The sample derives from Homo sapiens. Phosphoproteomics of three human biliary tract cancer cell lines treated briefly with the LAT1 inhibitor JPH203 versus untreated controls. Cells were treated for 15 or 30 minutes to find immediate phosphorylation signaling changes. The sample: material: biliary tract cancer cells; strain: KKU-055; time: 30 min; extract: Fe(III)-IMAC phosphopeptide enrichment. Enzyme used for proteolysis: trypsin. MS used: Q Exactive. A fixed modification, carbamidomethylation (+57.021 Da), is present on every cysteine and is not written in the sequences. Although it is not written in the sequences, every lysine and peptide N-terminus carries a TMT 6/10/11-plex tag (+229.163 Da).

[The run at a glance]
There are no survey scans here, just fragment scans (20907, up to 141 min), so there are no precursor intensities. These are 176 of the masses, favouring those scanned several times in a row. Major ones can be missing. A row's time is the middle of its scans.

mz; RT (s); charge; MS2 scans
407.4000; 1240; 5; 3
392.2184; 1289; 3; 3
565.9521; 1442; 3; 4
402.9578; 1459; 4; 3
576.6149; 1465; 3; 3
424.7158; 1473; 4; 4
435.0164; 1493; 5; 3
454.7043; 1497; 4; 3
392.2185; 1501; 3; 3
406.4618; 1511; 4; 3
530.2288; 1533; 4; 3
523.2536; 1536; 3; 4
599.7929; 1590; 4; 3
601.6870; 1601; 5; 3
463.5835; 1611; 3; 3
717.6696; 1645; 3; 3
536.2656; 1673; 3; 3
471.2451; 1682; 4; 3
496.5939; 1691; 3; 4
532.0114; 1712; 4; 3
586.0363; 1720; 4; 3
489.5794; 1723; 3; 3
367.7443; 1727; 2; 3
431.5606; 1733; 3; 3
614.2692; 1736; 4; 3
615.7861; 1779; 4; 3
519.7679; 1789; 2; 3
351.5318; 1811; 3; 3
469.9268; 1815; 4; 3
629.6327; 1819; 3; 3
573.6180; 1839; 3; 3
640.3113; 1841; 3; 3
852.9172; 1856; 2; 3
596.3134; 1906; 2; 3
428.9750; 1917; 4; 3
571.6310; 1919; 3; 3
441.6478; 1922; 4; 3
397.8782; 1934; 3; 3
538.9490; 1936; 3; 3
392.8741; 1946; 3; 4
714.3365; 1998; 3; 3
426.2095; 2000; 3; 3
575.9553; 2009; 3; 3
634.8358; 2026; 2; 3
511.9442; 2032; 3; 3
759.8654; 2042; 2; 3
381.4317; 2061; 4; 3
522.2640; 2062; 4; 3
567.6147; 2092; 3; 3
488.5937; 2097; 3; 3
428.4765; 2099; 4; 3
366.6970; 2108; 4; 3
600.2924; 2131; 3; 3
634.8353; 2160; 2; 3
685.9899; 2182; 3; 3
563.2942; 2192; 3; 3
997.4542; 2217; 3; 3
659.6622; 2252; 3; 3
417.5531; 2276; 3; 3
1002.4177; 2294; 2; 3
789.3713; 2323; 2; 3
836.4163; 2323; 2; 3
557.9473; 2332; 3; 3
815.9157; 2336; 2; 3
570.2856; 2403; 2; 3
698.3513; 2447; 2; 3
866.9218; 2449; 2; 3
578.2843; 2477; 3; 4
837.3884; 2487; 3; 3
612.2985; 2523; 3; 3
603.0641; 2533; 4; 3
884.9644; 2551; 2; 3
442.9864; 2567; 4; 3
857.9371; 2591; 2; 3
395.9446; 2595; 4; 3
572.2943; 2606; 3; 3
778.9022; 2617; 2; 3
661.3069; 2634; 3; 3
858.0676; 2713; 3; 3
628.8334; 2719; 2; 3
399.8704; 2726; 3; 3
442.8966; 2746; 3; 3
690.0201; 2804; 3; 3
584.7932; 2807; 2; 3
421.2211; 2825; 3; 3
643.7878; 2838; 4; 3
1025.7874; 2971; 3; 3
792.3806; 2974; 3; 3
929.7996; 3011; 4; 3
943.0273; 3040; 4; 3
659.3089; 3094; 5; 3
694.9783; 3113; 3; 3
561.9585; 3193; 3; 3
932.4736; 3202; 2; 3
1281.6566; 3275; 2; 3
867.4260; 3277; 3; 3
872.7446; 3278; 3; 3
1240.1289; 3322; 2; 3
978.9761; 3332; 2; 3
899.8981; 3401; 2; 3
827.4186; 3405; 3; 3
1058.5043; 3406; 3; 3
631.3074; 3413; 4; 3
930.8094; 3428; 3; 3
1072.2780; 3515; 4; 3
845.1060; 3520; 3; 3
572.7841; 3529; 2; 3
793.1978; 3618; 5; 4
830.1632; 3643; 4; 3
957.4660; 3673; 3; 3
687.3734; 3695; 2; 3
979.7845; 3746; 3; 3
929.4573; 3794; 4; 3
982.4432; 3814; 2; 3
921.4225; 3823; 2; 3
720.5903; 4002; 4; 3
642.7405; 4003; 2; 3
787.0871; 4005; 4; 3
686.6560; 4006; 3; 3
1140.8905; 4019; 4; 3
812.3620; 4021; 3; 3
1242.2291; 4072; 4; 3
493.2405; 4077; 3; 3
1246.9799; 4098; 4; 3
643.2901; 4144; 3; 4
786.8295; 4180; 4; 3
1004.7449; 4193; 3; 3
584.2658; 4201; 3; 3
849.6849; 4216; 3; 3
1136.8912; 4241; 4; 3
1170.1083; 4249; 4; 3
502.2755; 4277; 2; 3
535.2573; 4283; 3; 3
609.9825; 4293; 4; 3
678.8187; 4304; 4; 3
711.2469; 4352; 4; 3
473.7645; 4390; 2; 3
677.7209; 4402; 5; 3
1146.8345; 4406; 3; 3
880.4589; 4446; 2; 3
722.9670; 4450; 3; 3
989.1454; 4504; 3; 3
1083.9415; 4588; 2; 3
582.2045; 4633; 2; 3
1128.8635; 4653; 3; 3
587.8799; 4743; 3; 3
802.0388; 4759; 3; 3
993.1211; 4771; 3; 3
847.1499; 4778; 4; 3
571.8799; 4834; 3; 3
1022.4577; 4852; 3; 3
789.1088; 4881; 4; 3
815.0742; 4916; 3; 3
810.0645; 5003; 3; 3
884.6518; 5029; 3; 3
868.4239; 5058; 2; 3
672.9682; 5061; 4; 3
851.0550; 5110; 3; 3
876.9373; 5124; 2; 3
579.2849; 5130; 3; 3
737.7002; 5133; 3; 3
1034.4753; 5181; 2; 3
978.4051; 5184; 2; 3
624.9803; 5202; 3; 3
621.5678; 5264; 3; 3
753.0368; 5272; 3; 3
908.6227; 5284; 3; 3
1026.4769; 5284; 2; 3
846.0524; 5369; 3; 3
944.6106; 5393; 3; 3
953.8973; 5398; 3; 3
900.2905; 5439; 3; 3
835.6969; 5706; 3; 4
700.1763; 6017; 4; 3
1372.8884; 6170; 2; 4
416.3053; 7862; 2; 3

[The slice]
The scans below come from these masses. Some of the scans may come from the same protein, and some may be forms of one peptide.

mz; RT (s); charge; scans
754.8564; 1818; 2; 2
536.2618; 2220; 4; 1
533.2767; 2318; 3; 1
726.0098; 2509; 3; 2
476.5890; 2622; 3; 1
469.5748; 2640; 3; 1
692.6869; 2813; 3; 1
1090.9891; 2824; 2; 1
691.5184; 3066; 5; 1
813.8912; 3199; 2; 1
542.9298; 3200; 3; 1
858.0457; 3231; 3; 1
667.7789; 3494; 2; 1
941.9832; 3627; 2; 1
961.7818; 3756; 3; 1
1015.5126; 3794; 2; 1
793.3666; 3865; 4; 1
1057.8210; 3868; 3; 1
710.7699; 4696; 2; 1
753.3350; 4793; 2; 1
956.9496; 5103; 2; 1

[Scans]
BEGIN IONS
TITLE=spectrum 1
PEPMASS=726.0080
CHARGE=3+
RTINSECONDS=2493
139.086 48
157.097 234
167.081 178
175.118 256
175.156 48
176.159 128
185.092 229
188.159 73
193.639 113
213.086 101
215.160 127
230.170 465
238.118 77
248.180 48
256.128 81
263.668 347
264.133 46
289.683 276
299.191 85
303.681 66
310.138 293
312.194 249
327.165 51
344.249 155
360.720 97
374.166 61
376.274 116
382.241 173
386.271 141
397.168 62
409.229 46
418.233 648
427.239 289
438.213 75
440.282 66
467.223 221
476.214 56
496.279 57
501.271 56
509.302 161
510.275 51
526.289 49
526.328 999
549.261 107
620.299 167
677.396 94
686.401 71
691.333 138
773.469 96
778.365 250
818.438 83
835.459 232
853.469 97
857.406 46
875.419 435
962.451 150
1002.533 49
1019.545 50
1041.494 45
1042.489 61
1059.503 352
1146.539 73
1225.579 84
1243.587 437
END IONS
Peak assignments: 157.10 int PS-CO | 167.08 int PS-H2O | 175.12 y1 | 185.09 int PS | 193.64 b1²⁺ | 213.09 int PD | 230.17 whole tag | 238.12 int PSA-H2O | 256.13 int PSA | 263.67 b3-H3PO4²⁺ | 310.14 int PPD | 312.19 b4-H3PO4²⁺ | 327.17 int PSAA | 360.72 b5-H3PO4²⁺ | 374.17 y3-NH3 | 386.27 b1 | 397.17 int PDPS | 418.23 b6-H3PO4²⁺ | 438.21 y9²⁺ | 440.28 b2-NH3 | 467.22 b6²⁺ | 510.28 b8-H3PO4²⁺ | 526.33 b3-H3PO4 | 549.26 y5 | 620.30 y6 | 691.33 y7 | 778.37 y8 | 835.46 b6-H3PO4 | 857.41 y9-H2O | 875.42 y9 | 962.45 y10 | 1019.55 b8-H3PO4 | 1041.49 y11-H2O | 1059.50 y11 | 1146.54 y12 | 1225.58 y13-H2O | 1243.59 y13
Rank 1: RAS(ph)PPDPSPSPSAASASER (0.90)
Protein: Little elongation complex subunit 1 (ICE1, Q9Y2F5)

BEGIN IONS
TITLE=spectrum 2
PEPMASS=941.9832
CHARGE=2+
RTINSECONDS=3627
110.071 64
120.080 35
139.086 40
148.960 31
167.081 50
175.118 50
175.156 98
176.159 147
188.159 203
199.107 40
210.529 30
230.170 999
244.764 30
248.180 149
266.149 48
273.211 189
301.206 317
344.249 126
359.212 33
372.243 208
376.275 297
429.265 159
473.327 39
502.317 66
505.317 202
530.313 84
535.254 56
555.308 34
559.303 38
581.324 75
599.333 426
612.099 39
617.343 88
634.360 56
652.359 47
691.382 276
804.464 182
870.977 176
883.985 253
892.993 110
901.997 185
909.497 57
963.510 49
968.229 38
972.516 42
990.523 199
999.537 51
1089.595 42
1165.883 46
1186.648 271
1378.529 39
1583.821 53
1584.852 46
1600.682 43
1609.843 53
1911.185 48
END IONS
Peak assignments: 230.17 whole tag | 273.21 a1 | 301.21 b1 | 344.25 a2 | 372.24 b2 | 376.28 y1 | 429.27 b3 | 502.32 a4 | 505.32 y2 | 530.31 b4 | 599.33 b5-H3PO4 | 634.36 y3 | 691.38 y4 | 804.46 y5 | 892.99 precursor-H3PO4²⁺ | 972.52 y7-H2O | 990.52 y7 | 1089.60 y8 | 1186.65 y9
Rank 1: AAGTS(ph)PVGEIGEEK (0.99)
Protein: Protein SON (SON, P18583)

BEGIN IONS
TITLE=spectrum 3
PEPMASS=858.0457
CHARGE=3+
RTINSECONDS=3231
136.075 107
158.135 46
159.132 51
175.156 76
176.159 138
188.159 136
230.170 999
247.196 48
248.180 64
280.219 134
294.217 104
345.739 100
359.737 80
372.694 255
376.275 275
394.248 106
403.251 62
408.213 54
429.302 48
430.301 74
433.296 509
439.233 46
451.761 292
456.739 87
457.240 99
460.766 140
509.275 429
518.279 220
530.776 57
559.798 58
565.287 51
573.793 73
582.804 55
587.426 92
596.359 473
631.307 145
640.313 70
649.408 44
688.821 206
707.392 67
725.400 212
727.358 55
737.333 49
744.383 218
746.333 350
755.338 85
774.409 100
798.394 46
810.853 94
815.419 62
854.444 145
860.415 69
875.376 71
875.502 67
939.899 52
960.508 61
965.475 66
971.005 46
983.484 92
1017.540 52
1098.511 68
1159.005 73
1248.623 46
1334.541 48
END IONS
Peak assignments: 136.08 imm(Y) | 230.17 whole tag | 294.22 b1²⁺ | 359.74 b2²⁺ | 376.28 y1 | 394.25 b3-H3PO4²⁺ | 433.30 y2 | 451.76 b4-H3PO4²⁺ | 509.28 b5-H3PO4²⁺ | 573.79 b6-H3PO4²⁺ | 587.43 b1 | 596.36 y3 | 631.31 b7-H3PO4²⁺ | 688.82 b8-H3PO4²⁺ | 707.39 y4-H2O | 725.40 y4 | 746.33 b9-H3PO4²⁺ | 810.85 b10-H3PO4²⁺ | 854.44 y5 | 875.38 b11-H3PO4²⁺ | 939.90 b12-H3PO4²⁺ | 965.48 y6-H2O | 983.48 y6 | 1017.54 b5-H3PO4 | 1098.51 y7
Rank 1: KMS(ph)DDEDDDEEEYGK (0.99)
Protein: Transcription elongation factor SPT6 (SUPT6H, Q7KZ85)

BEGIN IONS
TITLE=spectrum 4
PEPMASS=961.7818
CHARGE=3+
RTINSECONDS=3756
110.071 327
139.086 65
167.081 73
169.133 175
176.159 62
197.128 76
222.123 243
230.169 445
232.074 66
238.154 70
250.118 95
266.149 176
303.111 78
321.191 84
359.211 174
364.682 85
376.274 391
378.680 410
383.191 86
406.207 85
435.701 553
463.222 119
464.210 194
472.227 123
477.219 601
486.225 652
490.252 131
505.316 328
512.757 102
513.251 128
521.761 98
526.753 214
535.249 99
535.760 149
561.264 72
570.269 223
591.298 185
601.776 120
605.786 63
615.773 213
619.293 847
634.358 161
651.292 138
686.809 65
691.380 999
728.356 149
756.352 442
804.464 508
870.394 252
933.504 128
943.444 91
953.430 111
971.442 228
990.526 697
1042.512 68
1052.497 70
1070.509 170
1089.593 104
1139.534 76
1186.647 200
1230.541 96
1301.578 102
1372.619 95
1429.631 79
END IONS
Relative to scan 2, the neutral mass is about 1000.37 Da heavier. Shared peaks include scan 2's y1, y2, y3, y4, y5, y7, y8 and y9. Moved by the same mass: that scan's b1 to 1301.58 (b9 here), b2 to 1372.62 (b10 here), b3 to 1429.63 (b11 here).
Peak assignments: 110.07 imm(H) | 169.13 int PV-CO | 197.13 int PV | 230.17 whole tag | 232.07 int CA | 303.11 int CAA | 359.21 b1 | 376.27 y1 | 378.68 b4²⁺ | 383.19 int PVGE | 435.70 b5²⁺ | 477.22 b6-H2O²⁺ | 486.23 b6²⁺ | 490.25 b2 | 505.32 y2 | 526.75 b7-H2O²⁺ | 535.76 b7²⁺ | 591.30 a3 | 615.77 b8²⁺ | 619.29 b3 | 634.36 y3 | 651.29 b9²⁺ | 686.81 b10²⁺ | 691.38 y4 | 728.36 a4 | 756.35 b4 | 804.46 y5 | 870.39 b5 | 933.50 y6 | 943.44 a6 | 953.43 b6-H2O | 971.44 b6 | 990.53 y7 | 1042.51 a7 | 1052.50 b7-H2O | 1070.51 b7 | 1089.59 y8 | 1186.65 y9 | 1230.54 b8 | 1301.58 b9 | 1372.62 b10 | 1429.63 b11
Rank 1: EMEHNTVCAAGTS(ph)PVGEIGEEK (0.85); EMEHNTVCAAGT(ph)SPVGEIGEEK (0.10)
Protein: Protein SON (SON, P18583)

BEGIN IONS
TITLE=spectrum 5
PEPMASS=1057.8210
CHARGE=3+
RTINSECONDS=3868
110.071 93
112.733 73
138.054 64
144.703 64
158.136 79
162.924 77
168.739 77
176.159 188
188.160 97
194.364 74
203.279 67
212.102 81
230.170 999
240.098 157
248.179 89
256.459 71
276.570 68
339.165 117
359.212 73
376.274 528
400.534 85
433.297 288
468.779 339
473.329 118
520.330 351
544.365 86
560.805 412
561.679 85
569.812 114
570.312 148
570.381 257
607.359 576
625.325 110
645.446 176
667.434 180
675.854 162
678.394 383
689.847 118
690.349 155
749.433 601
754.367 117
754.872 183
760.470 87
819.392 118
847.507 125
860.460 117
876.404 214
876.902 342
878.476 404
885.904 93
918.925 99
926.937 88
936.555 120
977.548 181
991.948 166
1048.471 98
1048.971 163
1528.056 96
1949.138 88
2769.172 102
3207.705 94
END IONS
Peak assignments: 230.17 whole tag | 376.27 y1 | 433.30 y2 | 468.78 b4²⁺ | 520.33 y3 | 560.81 b6-H3PO4²⁺ | 607.36 y4 | 625.33 b7-H3PO4²⁺ | 678.39 y5 | 689.85 b8-H3PO4²⁺ | 690.35 b8-H3PO4²⁺ iso1 | 749.43 y6 | 754.37 b9-H3PO4²⁺ | 754.87 b9-H3PO4²⁺ iso1 | 860.46 y7-H2O | 876.40 b11-H3PO4²⁺ | 876.90 b11-H3PO4²⁺ iso1 | 878.48 y7 | 926.94 b12-H3PO4²⁺ | 936.56 b4 | 977.55 y8 | 1048.47 b14-H3PO4²⁺ | 1048.97 b14-H3PO4²⁺ iso1
Rank 1: SKFDS(ph)DEEEEDTENVEAASSGK at M+1 (0.99)
Protein: Arginine/serine-rich protein PNISR (PNISR, Q8TF01)

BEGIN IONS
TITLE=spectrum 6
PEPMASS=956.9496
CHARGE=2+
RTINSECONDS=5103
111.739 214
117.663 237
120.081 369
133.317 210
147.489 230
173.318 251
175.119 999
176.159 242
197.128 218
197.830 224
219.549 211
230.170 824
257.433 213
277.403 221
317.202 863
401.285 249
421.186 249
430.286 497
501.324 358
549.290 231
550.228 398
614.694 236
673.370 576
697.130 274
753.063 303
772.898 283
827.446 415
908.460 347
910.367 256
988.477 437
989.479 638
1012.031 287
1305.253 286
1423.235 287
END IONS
Peak assignments: 175.12 y1 | 230.17 whole tag | 317.20 b1 | 421.19 y3 | 430.29 b2 | 501.32 b3 | 550.23 y4 | 673.37 b5 | 827.45 b7-H3PO4 | 988.48 y8
Rank 1: SIAGDAT(ph)PLLDEMDR (0.99)
Protein: Transcription elongation factor SPT6 (SUPT6H, Q7KZ85)

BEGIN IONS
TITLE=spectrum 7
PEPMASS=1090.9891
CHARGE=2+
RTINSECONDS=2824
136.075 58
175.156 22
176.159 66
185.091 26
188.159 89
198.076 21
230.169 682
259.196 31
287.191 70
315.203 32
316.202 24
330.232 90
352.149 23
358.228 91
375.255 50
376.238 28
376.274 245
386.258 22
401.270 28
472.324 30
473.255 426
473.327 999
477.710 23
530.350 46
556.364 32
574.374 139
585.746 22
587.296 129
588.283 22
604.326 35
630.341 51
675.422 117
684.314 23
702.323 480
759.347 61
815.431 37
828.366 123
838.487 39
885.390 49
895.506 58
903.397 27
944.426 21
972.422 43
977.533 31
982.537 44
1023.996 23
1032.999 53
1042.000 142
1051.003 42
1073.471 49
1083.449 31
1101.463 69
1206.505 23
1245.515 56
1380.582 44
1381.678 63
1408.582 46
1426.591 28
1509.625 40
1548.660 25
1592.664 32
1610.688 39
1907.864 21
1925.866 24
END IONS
Peak assignments: 136.08 imm(Y) | 230.17 whole tag | 259.20 a1 | 287.19 b1 | 330.23 a2 | 358.23 b2 | 376.27 y1 | 473.26 b3 | 473.33 y2 | 556.36 y3-H2O | 574.37 y3 | 587.30 b4 | 675.42 y4 | 684.31 b5-H2O | 702.32 b5 | 759.35 b6 | 828.37 b7-H2O | 838.49 y5 | 885.39 b8-H2O | 895.51 y6 | 903.40 b8 | 972.42 b9-H3PO4 | 982.54 y7 | 1042.00 precursor-H3PO4²⁺ | 1101.46 b10-H3PO4 | 1245.52 b12-H3PO4 | 1381.68 y12-H3PO4 | 1408.58 b13-H3PO4 | 1509.63 b14-H3PO4
Rank 1: GADNDGSGS(ph)ESGYTTPK (0.85); GADNDGS(ph)GSESGYTTPK (0.15)
Protein: FMR1-interacting protein NUFIP2 (NUFIP2, Q7Z417)

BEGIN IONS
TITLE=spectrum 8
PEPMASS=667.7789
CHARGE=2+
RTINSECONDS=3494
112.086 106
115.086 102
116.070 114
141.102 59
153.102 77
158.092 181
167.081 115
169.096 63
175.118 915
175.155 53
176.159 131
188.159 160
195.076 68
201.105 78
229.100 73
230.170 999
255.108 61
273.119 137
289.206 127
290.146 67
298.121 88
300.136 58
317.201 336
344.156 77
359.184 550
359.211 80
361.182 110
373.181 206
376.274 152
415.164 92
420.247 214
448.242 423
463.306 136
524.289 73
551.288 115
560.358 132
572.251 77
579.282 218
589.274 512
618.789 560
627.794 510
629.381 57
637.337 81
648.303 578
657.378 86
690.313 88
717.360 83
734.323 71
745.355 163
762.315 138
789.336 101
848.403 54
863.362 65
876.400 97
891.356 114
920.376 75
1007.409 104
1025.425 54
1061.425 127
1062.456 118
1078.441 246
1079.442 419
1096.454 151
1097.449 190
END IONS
Peak assignments: 112.09 imm(R-NH3) | 158.09 y1-NH3 | 175.12 y1 | 201.11 int PM-CO | 229.10 int PM | 230.17 whole tag | 273.12 y2-NH3 | 289.21 a1 | 290.15 y2 | 300.14 int PMA | 317.20 b1 | 344.16 y3-NH3 | 361.18 y3 | 415.16 int PMAD | 420.25 a2 | 448.24 b2 | 551.29 a3 | 572.25 y5-NH3 | 579.28 b3 | 589.27 y5 | 618.79 precursor-H3PO4²⁺ | 648.30 b4-H3PO4 | 745.36 b5-H3PO4 | 789.34 y7-H3PO4 | 876.40 b6-H3PO4 | 920.38 y8-H3PO4 | 1062.46 b8-H3PO4
Rank 1: SMMS(ph)PMADR (0.99)
Protein: Protein SON (SON, P18583)

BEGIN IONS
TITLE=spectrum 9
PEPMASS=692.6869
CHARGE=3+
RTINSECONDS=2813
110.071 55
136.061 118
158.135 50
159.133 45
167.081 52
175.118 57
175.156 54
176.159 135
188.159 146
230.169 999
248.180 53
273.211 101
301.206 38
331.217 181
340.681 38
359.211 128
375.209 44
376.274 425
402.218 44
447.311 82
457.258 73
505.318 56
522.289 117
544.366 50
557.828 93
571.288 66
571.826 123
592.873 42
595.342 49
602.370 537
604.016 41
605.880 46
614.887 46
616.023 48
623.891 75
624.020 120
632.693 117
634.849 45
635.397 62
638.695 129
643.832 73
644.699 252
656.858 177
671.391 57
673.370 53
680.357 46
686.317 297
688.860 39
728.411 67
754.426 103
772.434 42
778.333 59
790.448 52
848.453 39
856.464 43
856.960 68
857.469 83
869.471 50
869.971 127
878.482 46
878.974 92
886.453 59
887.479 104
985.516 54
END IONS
Peak assignments: 230.17 whole tag | 331.22 a1 | 359.21 b1 | 376.27 y1 | 505.32 y2 | 571.29 b3-CH4SO | 602.37 y3 | 614.89 y7-H3PO4²⁺ | 671.39 y4-H3PO4 | 686.32 b4-CH4SO | 688.86 b8-H3PO4²⁺ | 772.43 y5-H3PO4
Rank 1: EM(ox)EDKVTS(ph)PEK (0.90); EM(ox)EDKVT(ph)SPEK (0.05)
Protein: cAMP-regulated phosphoprotein 19 (ARPP19, P56211)

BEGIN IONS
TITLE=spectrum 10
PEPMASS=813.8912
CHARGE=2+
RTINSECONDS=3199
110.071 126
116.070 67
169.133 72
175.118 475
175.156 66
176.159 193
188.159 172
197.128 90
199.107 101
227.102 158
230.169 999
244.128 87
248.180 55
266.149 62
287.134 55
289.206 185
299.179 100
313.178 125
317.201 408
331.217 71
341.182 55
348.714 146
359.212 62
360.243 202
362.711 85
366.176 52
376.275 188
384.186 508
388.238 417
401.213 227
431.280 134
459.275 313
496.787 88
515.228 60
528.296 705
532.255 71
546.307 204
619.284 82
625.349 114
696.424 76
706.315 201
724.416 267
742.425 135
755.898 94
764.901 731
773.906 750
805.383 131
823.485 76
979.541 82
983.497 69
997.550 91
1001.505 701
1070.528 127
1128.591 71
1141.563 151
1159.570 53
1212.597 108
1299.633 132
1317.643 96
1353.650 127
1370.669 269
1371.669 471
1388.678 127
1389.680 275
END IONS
Peak assignments: 169.13 int PV-CO | 175.12 y1 | 197.13 int PV | 199.11 int PE-CO | 227.10 int PE | 230.17 whole tag | 287.13 y2-NH3 | 289.21 a1 | 317.20 b1 | 360.24 a2 | 384.19 y3-NH3 | 388.24 b2 | 401.21 y3 | 431.28 a3 | 459.28 b3 | 515.23 y4-NH3 | 528.30 b4-H3PO4 | 532.26 y4 | 619.28 y5 | 625.35 b5-H3PO4 | 706.32 y6 | 724.42 b6-H3PO4 | 764.90 precursor-H3PO4²⁺ | 805.38 y7 | 823.49 b7-H3PO4 | 983.50 y9-H2O | 997.55 b9-H3PO4 | 1001.51 y9 | 1070.53 y10-H3PO4 | 1128.59 b10-H3PO4 | 1141.56 y11-H3PO4 | 1212.60 y12-H3PO4
Rank 1: SAAS(ph)PVVSSMPER (0.99)
Protein: Protein SON (SON, P18583)

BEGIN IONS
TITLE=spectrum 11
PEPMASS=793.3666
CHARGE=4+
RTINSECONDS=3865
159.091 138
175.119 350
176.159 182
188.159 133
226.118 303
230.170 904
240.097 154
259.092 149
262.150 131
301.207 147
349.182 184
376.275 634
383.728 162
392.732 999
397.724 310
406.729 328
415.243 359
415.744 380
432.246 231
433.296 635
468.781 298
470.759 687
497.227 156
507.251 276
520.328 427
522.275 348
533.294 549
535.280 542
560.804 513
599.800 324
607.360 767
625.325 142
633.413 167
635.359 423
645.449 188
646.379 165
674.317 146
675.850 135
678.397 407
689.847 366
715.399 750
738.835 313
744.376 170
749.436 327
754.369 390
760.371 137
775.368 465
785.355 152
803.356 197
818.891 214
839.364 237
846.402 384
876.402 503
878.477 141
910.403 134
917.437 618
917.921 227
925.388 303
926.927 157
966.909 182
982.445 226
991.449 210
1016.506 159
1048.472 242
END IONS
Peak assignments: 230.17 whole tag | 376.28 y1 | 433.30 y2 | 468.78 b4²⁺ | 520.33 y3 | 560.80 b6-H3PO4²⁺ | 607.36 y4 | 625.33 b7-H3PO4²⁺ | 674.32 b7²⁺ | 678.40 y5 | 689.85 b8-H3PO4²⁺ | 738.84 b8²⁺ | 749.44 y6 | 754.37 b9-H3PO4²⁺ | 803.36 b9²⁺ | 818.89 b10-H3PO4²⁺ | 876.40 b11-H3PO4²⁺ | 878.48 y7 | 925.39 b11²⁺ | 926.93 b12-H3PO4²⁺ | 966.91 b12-H2O²⁺ | 991.45 b13-H3PO4²⁺ | 1048.47 b14-H3PO4²⁺
Rank 1: SKFDS(ph)DEEEEDTENVEAASSGK (0.75); S(ph)KFDSDEEEEDTENVEAASSGK (0.25)
Protein: Arginine/serine-rich protein PNISR (PNISR, Q8TF01)

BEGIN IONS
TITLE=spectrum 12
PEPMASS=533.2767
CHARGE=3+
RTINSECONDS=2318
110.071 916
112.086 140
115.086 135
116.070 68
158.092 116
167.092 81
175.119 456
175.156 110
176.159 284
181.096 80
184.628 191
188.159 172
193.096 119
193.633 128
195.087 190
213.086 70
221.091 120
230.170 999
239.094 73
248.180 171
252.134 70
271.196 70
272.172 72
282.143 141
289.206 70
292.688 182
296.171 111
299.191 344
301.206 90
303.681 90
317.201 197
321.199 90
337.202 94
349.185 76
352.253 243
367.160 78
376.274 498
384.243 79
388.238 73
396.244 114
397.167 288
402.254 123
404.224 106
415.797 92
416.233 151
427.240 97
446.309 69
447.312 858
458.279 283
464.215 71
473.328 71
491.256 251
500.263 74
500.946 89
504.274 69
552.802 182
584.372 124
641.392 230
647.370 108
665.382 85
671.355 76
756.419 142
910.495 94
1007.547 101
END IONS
Peak assignments: 110.07 imm(H) | 230.17 whole tag | 252.13 int PPG | 292.69 y3²⁺ | 321.20 y4²⁺ | 349.19 int PPPG | 367.16 int PGPD | 376.27 y1 | 396.24 b2-H3PO4 | 397.17 b1 | 427.24 y6²⁺ | 447.31 y2 | 464.22 int PPGPD | 504.27 y8²⁺ | 552.80 y9²⁺ | 584.37 y3 | 641.39 y4 | 647.37 b5-H3PO4 | 756.42 y5 | 910.50 y7 | 1007.55 y8
Rank 1: S(ph)PPPGPDGHAK (0.99)
Protein: tRNA (guanine-N(7)-)-methyltransferase non-catalytic subunit WDR4 (WDR4, P57081)

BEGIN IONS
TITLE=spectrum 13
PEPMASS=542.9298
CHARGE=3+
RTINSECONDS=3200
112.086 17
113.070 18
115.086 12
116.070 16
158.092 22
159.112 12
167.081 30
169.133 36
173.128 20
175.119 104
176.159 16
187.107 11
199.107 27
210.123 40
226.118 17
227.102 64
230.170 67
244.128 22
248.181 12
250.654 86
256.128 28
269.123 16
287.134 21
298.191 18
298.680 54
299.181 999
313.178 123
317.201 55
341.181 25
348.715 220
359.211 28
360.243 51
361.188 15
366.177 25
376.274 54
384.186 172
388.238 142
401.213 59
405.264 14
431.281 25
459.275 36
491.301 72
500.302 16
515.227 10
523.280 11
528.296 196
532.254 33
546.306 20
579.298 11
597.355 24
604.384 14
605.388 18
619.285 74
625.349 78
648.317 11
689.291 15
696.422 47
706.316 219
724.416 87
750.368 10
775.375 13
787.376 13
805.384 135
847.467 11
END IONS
Same neutral mass as scan 10, at another charge and at about the same time. Shared peaks include scan 10's b2, b3, y1, y3, y4, y5, y6 and y7.
Peak assignments: 112.09 imm(R-NH3) | 158.09 y1-NH3 | 175.12 y1 | 230.17 whole tag | 287.13 y2-NH3 | 317.20 b1 | 360.24 a2 | 384.19 y3-NH3 | 388.24 b2 | 401.21 y3 | 431.28 a3 | 459.28 b3 | 515.23 y4-NH3 | 528.30 b4-H3PO4 | 532.25 y4 | 619.29 y5 | 625.35 b5-H3PO4 | 689.29 y6-NH3 | 706.32 y6 | 724.42 b6-H3PO4 | 787.38 y7-H2O | 805.38 y7
Rank 1: SAAS(ph)PVVSSMPER (0.99)
Protein: Protein SON (SON, P18583)

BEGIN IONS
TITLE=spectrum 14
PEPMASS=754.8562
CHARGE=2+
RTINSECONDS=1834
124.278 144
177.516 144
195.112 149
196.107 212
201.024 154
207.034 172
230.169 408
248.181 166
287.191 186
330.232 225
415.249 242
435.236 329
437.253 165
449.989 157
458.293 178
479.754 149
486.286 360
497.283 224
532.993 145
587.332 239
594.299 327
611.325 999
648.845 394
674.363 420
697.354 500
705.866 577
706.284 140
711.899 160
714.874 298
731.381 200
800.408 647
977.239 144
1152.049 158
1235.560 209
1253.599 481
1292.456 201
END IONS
Peak assignments: 195.11 int PP | 230.17 whole tag | 287.19 b1 | 330.23 a2 | 415.25 b3 | 458.29 a4 | 486.29 b4 | 587.33 b5 | 594.30 y6-NH3 | 611.33 y6 | 674.36 b6 | 705.87 precursor-H3PO4²⁺ | 731.38 b7 | 800.41 b8-H3PO4
Rank 1: GAGATSGS(ph)PPAGRN (0.98)
Protein: Methylated-DNA--protein-cysteine methyltransferase (MGMT, P16455)

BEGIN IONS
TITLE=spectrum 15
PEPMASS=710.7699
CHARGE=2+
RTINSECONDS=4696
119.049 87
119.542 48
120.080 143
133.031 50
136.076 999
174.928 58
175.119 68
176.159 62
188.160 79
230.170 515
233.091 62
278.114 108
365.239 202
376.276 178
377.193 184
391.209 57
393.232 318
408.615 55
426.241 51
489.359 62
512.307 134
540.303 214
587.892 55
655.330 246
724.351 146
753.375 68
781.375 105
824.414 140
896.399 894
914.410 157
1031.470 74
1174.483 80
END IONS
Peak assignments: 120.08 imm(F) | 136.08 imm(Y) | 230.17 whole tag | 278.11 int YN | 365.24 a1 | 393.23 b1 | 512.31 a2 | 540.30 b2 | 655.33 b3 | 724.35 b4-H3PO4 | 781.38 b5-H3PO4 | 896.40 b6-H3PO4
Rank 1: YFDS(ph)GDYNM (0.80); YFDSGDY(ph)NM (0.15)
Protein: cAMP-regulated phosphoprotein 19 (ARPP19, P56211) (or a close relative)

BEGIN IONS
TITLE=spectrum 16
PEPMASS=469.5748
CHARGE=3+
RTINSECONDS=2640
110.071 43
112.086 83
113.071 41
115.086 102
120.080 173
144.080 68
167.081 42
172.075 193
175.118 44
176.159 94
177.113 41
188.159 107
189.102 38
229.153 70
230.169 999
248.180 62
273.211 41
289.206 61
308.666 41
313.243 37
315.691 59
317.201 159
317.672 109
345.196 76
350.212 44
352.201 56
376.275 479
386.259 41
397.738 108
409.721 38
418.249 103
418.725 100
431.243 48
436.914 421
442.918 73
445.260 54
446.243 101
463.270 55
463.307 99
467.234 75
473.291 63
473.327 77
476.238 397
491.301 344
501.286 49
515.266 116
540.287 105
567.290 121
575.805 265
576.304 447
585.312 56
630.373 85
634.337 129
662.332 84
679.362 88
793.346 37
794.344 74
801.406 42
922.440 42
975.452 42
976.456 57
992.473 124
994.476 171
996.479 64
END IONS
Peak assignments: 112.09 imm(R-NH3) | 120.08 imm(F) | 230.17 whole tag | 289.21 a1 | 315.69 y3-NH3²⁺ | 317.20 b1 | 376.28 y1 | 397.74 y4²⁺ | 409.72 b5-H3PO4²⁺ | 418.25 a2 | 436.91 precursor-H3PO4³⁺ | 446.24 b2 | 467.23 b6-H3PO4²⁺ | 473.29 y2-H2O | 491.30 y2 | 515.27 b3-H3PO4 | 630.37 y3-NH3 | 662.33 b4-H3PO4
Rank 1: SES(ph)FRDK (0.95)
Protein: Transcription factor 7-like 2 (TCF7L2, Q9NQB0)

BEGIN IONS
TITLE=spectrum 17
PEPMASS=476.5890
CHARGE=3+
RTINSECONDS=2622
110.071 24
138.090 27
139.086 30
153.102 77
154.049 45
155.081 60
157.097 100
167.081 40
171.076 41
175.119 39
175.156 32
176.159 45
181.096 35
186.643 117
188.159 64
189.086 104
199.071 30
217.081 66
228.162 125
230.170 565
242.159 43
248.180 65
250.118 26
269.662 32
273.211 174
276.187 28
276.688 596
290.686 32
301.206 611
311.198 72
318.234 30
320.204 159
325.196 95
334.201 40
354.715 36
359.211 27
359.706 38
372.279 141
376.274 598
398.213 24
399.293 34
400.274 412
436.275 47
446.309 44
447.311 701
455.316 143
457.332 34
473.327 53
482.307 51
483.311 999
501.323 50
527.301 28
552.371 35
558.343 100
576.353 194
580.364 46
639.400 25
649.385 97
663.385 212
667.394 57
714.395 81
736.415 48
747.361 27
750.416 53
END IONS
Peak assignments: 189.09 int SE-CO | 199.07 int SE-H2O | 217.08 int SE | 230.17 whole tag | 273.21 a1 | 301.21 b1 | 372.28 a2 | 376.27 y1 | 400.27 b2 | 447.31 y2 | 483.31 b3-H3PO4 | 558.34 y3-H2O | 576.35 y3 | 580.36 b4-H3PO4 | 663.39 y4 | 667.39 b5-H3PO4 | 747.36 b5-H2O | 750.42 y5
Rank 1: AVT(ph)PSSEAK (0.99)
Protein: Ataxin-2 (ATXN2, Q99700)

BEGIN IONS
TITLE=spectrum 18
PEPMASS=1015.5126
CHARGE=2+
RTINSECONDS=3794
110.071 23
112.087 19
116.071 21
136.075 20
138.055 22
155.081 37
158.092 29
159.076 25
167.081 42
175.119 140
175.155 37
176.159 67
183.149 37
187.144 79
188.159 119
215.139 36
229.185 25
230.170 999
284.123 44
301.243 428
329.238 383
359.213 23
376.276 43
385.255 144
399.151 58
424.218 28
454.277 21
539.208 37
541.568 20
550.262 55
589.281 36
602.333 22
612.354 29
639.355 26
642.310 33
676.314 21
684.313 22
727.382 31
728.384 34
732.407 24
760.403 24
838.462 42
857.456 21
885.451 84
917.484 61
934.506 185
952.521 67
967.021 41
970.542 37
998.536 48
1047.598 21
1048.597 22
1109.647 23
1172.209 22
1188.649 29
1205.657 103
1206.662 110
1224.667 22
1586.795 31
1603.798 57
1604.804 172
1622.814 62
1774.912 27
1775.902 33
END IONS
Peak assignments: 112.09 imm(R-NH3) | 158.09 y1-NH3 | 175.12 y1 | 230.17 whole tag | 284.12 int PGE | 301.24 a1 | 329.24 b1 | 385.26 y3 | 399.15 int PGED | 424.22 int PPTQ | 454.28 y4-H3PO4 | 612.35 b4 | 639.36 y6-H3PO4 | 727.38 b5 | 857.46 a7 | 885.45 b7 | 934.51 y9-H3PO4 | 970.54 a8 | 998.54 b8 | 1047.60 y10-H3PO4 | 1048.60 y10-H3PO4 iso1 | 1205.66 y12-H3PO4 | 1206.66 y12-H3PO4 iso1 | 1603.80 y16-H3PO4
Rank 1: VPGEDGTLPPTQGS(ph)PLR (0.98)
Protein: Little elongation complex subunit 1 (ICE1, Q9Y2F5)

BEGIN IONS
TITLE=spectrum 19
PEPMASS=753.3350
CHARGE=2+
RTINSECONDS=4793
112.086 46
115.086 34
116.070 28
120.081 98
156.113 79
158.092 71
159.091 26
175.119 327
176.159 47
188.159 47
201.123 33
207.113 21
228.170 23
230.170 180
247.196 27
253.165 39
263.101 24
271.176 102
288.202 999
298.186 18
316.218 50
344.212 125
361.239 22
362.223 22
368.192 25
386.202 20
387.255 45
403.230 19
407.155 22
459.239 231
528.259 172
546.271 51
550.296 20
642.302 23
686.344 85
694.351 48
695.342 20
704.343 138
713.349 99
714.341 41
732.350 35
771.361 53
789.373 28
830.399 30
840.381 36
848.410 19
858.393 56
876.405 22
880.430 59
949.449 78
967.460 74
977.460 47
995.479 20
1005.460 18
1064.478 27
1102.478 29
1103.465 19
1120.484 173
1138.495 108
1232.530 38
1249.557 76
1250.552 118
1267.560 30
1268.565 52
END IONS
Peak assignments: 112.09 imm(R-NH3) | 120.08 imm(F) | 158.09 y1-NH3 | 159.09 imm(W) | 175.12 y1 | 230.17 whole tag | 263.10 int FD | 271.18 y2-NH3 | 288.20 y2 | 316.22 a1 | 344.21 b1 | 386.20 y3-NH3 | 403.23 y3 | 407.16 int GSFD | 459.24 b2 | 528.26 b3-H3PO4 | 550.30 y4 | 694.35 y6 | 704.34 precursor-H3PO4²⁺ | 714.34 b4-H3PO4 | 771.36 b5-H3PO4 | 858.39 b6-H3PO4 | 880.43 y7 | 949.45 y8-H3PO4 | 1005.46 b7-H3PO4 | 1064.48 y9-H3PO4 | 1120.48 b8-H3PO4
Rank 1: NDS(ph)WGSFDLR (0.95)
Protein: FMR1-interacting protein NUFIP2 (NUFIP2, Q7Z417)

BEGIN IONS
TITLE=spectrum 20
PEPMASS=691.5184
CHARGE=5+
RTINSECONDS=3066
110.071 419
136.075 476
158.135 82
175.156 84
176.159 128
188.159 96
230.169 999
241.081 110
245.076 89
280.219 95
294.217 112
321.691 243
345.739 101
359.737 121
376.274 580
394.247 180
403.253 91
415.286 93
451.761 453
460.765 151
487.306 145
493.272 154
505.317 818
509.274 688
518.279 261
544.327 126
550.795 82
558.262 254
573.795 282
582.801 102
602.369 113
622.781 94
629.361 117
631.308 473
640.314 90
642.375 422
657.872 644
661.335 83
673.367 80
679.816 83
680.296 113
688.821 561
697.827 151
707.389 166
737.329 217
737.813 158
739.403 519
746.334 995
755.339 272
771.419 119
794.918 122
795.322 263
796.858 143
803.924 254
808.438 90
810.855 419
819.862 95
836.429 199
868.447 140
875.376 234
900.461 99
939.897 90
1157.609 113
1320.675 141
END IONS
Compared with scan 3, this peptide measures about 881.44 Da heavier. Shared peaks include that scan's b1²⁺, b2²⁺ and y1.
Peak assignments: 110.07 imm(H) | 136.08 imm(Y) | 230.17 whole tag | 245.08 int DE | 294.22 b1²⁺ | 321.69 y3²⁺ | 359.74 b2²⁺ | 376.27 y1 | 394.25 b3-H3PO4²⁺ | 415.29 int GK | 451.76 b4-H3PO4²⁺ | 487.31 y2-H2O | 493.27 y8³⁺ | 505.32 y2 | 509.27 b5-H3PO4²⁺ | 544.33 int GKE | 558.26 b5²⁺ | 573.80 b6-H3PO4²⁺ | 622.78 b6²⁺ | 629.36 y6²⁺ | 631.31 b7-H3PO4²⁺ | 642.38 y3 | 657.87 y7²⁺ | 673.37 int GKEE | 680.30 b7²⁺ | 688.82 b8-H3PO4²⁺ | 707.39 int EYGK | 737.81 b8²⁺ | 739.40 y8²⁺ | 746.33 b9-H3PO4²⁺ | 771.42 y4 | 794.92 y9-H2O²⁺ | 795.32 b9²⁺ | 803.92 y9²⁺ | 810.86 b10-H3PO4²⁺ | 868.45 y10²⁺ | 875.38 b11-H3PO4²⁺ | 900.46 y5 | 939.90 b12-H3PO4²⁺
Rank 1: KMS(ph)DDEDDDEEEYGKEEHEK (0.99)
Protein: Transcription elongation factor SPT6 (SUPT6H, Q7KZ85)

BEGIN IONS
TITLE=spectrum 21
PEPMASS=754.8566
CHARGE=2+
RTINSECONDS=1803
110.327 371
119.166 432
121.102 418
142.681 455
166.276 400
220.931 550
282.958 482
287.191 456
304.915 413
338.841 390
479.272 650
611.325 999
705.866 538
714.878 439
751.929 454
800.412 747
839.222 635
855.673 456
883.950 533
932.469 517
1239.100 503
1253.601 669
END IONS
Peak assignments: 287.19 b1 | 479.27 int PPAGR | 611.33 y6 | 705.87 precursor-H3PO4²⁺ | 800.41 b8-H3PO4
Rank 1: GAGATSGS(ph)PPAGRN (0.50); GAGAT(ph)SGSPPAGRN (0.05)
Protein: Methylated-DNA--protein-cysteine methyltransferase (MGMT, P16455), if the peptide is right

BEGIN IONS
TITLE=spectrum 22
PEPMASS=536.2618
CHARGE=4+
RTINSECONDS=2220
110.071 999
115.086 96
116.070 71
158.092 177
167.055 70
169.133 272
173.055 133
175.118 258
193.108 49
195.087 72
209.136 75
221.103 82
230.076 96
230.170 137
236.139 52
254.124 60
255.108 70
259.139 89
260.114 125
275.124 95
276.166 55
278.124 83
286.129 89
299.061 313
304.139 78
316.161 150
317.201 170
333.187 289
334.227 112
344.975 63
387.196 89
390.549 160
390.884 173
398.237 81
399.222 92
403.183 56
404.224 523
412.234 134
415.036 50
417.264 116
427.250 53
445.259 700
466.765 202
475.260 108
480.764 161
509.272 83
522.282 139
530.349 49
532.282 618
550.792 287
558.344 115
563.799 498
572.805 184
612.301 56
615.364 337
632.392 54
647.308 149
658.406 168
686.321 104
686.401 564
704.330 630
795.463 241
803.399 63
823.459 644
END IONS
Peak assignments: 110.07 imm(H) | 158.09 y1-NH3 | 173.06 int GD | 175.12 y1 | 230.08 int GDG | 230.17 whole tag | 259.14 y2-NH3 | 275.12 int HH | 276.17 y2 | 316.16 y3-NH3 | 317.20 b1 | 333.19 y3 | 387.20 y4-NH3 | 403.18 int GAHH | 404.22 y4 | 412.23 b6²⁺ | 417.26 a2 | 427.25 b2-H2O | 445.26 b2 | 475.26 y5 | 480.76 b7²⁺ | 522.28 b8-H3PO4²⁺ | 530.35 a3 | 532.28 y6 | 558.34 b3 | 572.81 b9-H3PO4²⁺ | 615.36 b4 | 647.31 y7 | 658.41 a5 | 686.32 y8-H2O | 686.40 b5 | 704.33 y8 | 795.46 a6 | 803.40 y9 | 823.46 b6
Rank 1: SQLGAHHT(ph)TPVGDGAAGTR (0.60); SQLGAHHTT(ph)PVGDGAAGTR (0.35)
Protein: Transmembrane protein 41B (TMEM41B, Q5BJD5)

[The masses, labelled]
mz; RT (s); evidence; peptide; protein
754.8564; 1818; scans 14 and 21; GAGATSGS(ph)PPAGRN; MGMT
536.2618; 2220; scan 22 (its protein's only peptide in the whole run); SQLGAHHT(ph)TPVGDGAAGTR (site uncertain); TMEM41B (rests on one peptide)
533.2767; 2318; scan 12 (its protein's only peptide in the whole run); S(ph)PPPGPDGHAK; WDR4 (rests on one peptide)
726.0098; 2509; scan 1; RAS(ph)PPDPSPSPSAASASER; ICE1
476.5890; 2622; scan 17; AVT(ph)PSSEAK; ATXN2
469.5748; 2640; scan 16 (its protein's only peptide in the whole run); SES(ph)FRDK; TCF7L2 (rests on one peptide)
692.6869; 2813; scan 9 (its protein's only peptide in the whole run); EM(ox)EDKVTS(ph)PEK (site uncertain); ARPP19 (rests on one peptide)
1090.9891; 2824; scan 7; GADNDGSGS(ph)ESGYTTPK (site uncertain); NUFIP2
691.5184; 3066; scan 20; KMS(ph)DDEDDDEEEYGKEEHEK; SUPT6H
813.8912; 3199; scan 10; SAAS(ph)PVVSSMPER; SON
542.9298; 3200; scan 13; SAAS(ph)PVVSSMPER; SON
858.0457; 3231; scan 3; KMS(ph)DDEDDDEEEYGK; SUPT6H
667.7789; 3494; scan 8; SMMS(ph)PMADR; SON
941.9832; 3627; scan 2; AAGTS(ph)PVGEIGEEK; SON
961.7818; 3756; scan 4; EMEHNTVCAAGTS(ph)PVGEIGEEK (site uncertain); SON
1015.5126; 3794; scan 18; VPGEDGTLPPTQGS(ph)PLR; ICE1
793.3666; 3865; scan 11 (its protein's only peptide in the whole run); SKFDS(ph)DEEEEDTENVEAASSGK (site uncertain); PNISR (rests on one peptide)
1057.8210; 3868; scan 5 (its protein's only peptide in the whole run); SKFDS(ph)DEEEEDTENVEAASSGK at M+1; PNISR (rests on one peptide)
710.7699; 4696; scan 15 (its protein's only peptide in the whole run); YFDS(ph)GDYNM (site uncertain); ARPP19 (or a close relative) (rests on one peptide)
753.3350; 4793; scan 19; NDS(ph)WGSFDLR; NUFIP2
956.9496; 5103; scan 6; SIAGDAT(ph)PLLDEMDR; SUPT6H

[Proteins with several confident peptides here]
- Scans 1 and 18: 2 peptides of Little elongation complex subunit 1 (ICE1, Q9Y2F5). These scans cover residues 242-258 and 1690-1708 of its 2266 residues.
- Scans 2, 4, 8, 10 and 13: 4 peptides of Protein SON (SON, P18583). These scans cover residues 1073-1081, 1544-1565 and 1766-1778 of its 2426 residues.
- Scans 3, 6 and 20: 3 peptides of Transcription elongation factor SPT6 (SUPT6H, Q7KZ85). These scans cover residues 123-142 and 1712-1726 of its 1726 residues.
- Scans 7 and 19: 2 peptides of FMR1-interacting protein NUFIP2 (NUFIP2, Q7Z417). These scans cover residues 206-222 and 650-659 of its 695 residues.
- Scans 9 and 15: 2 peptides of cAMP-regulated phosphoprotein 19 (ARPP19, P56211). These scans cover residues 16-26 and 59-67 of its 112 residues. 1 of the peptides could also come from a close relative.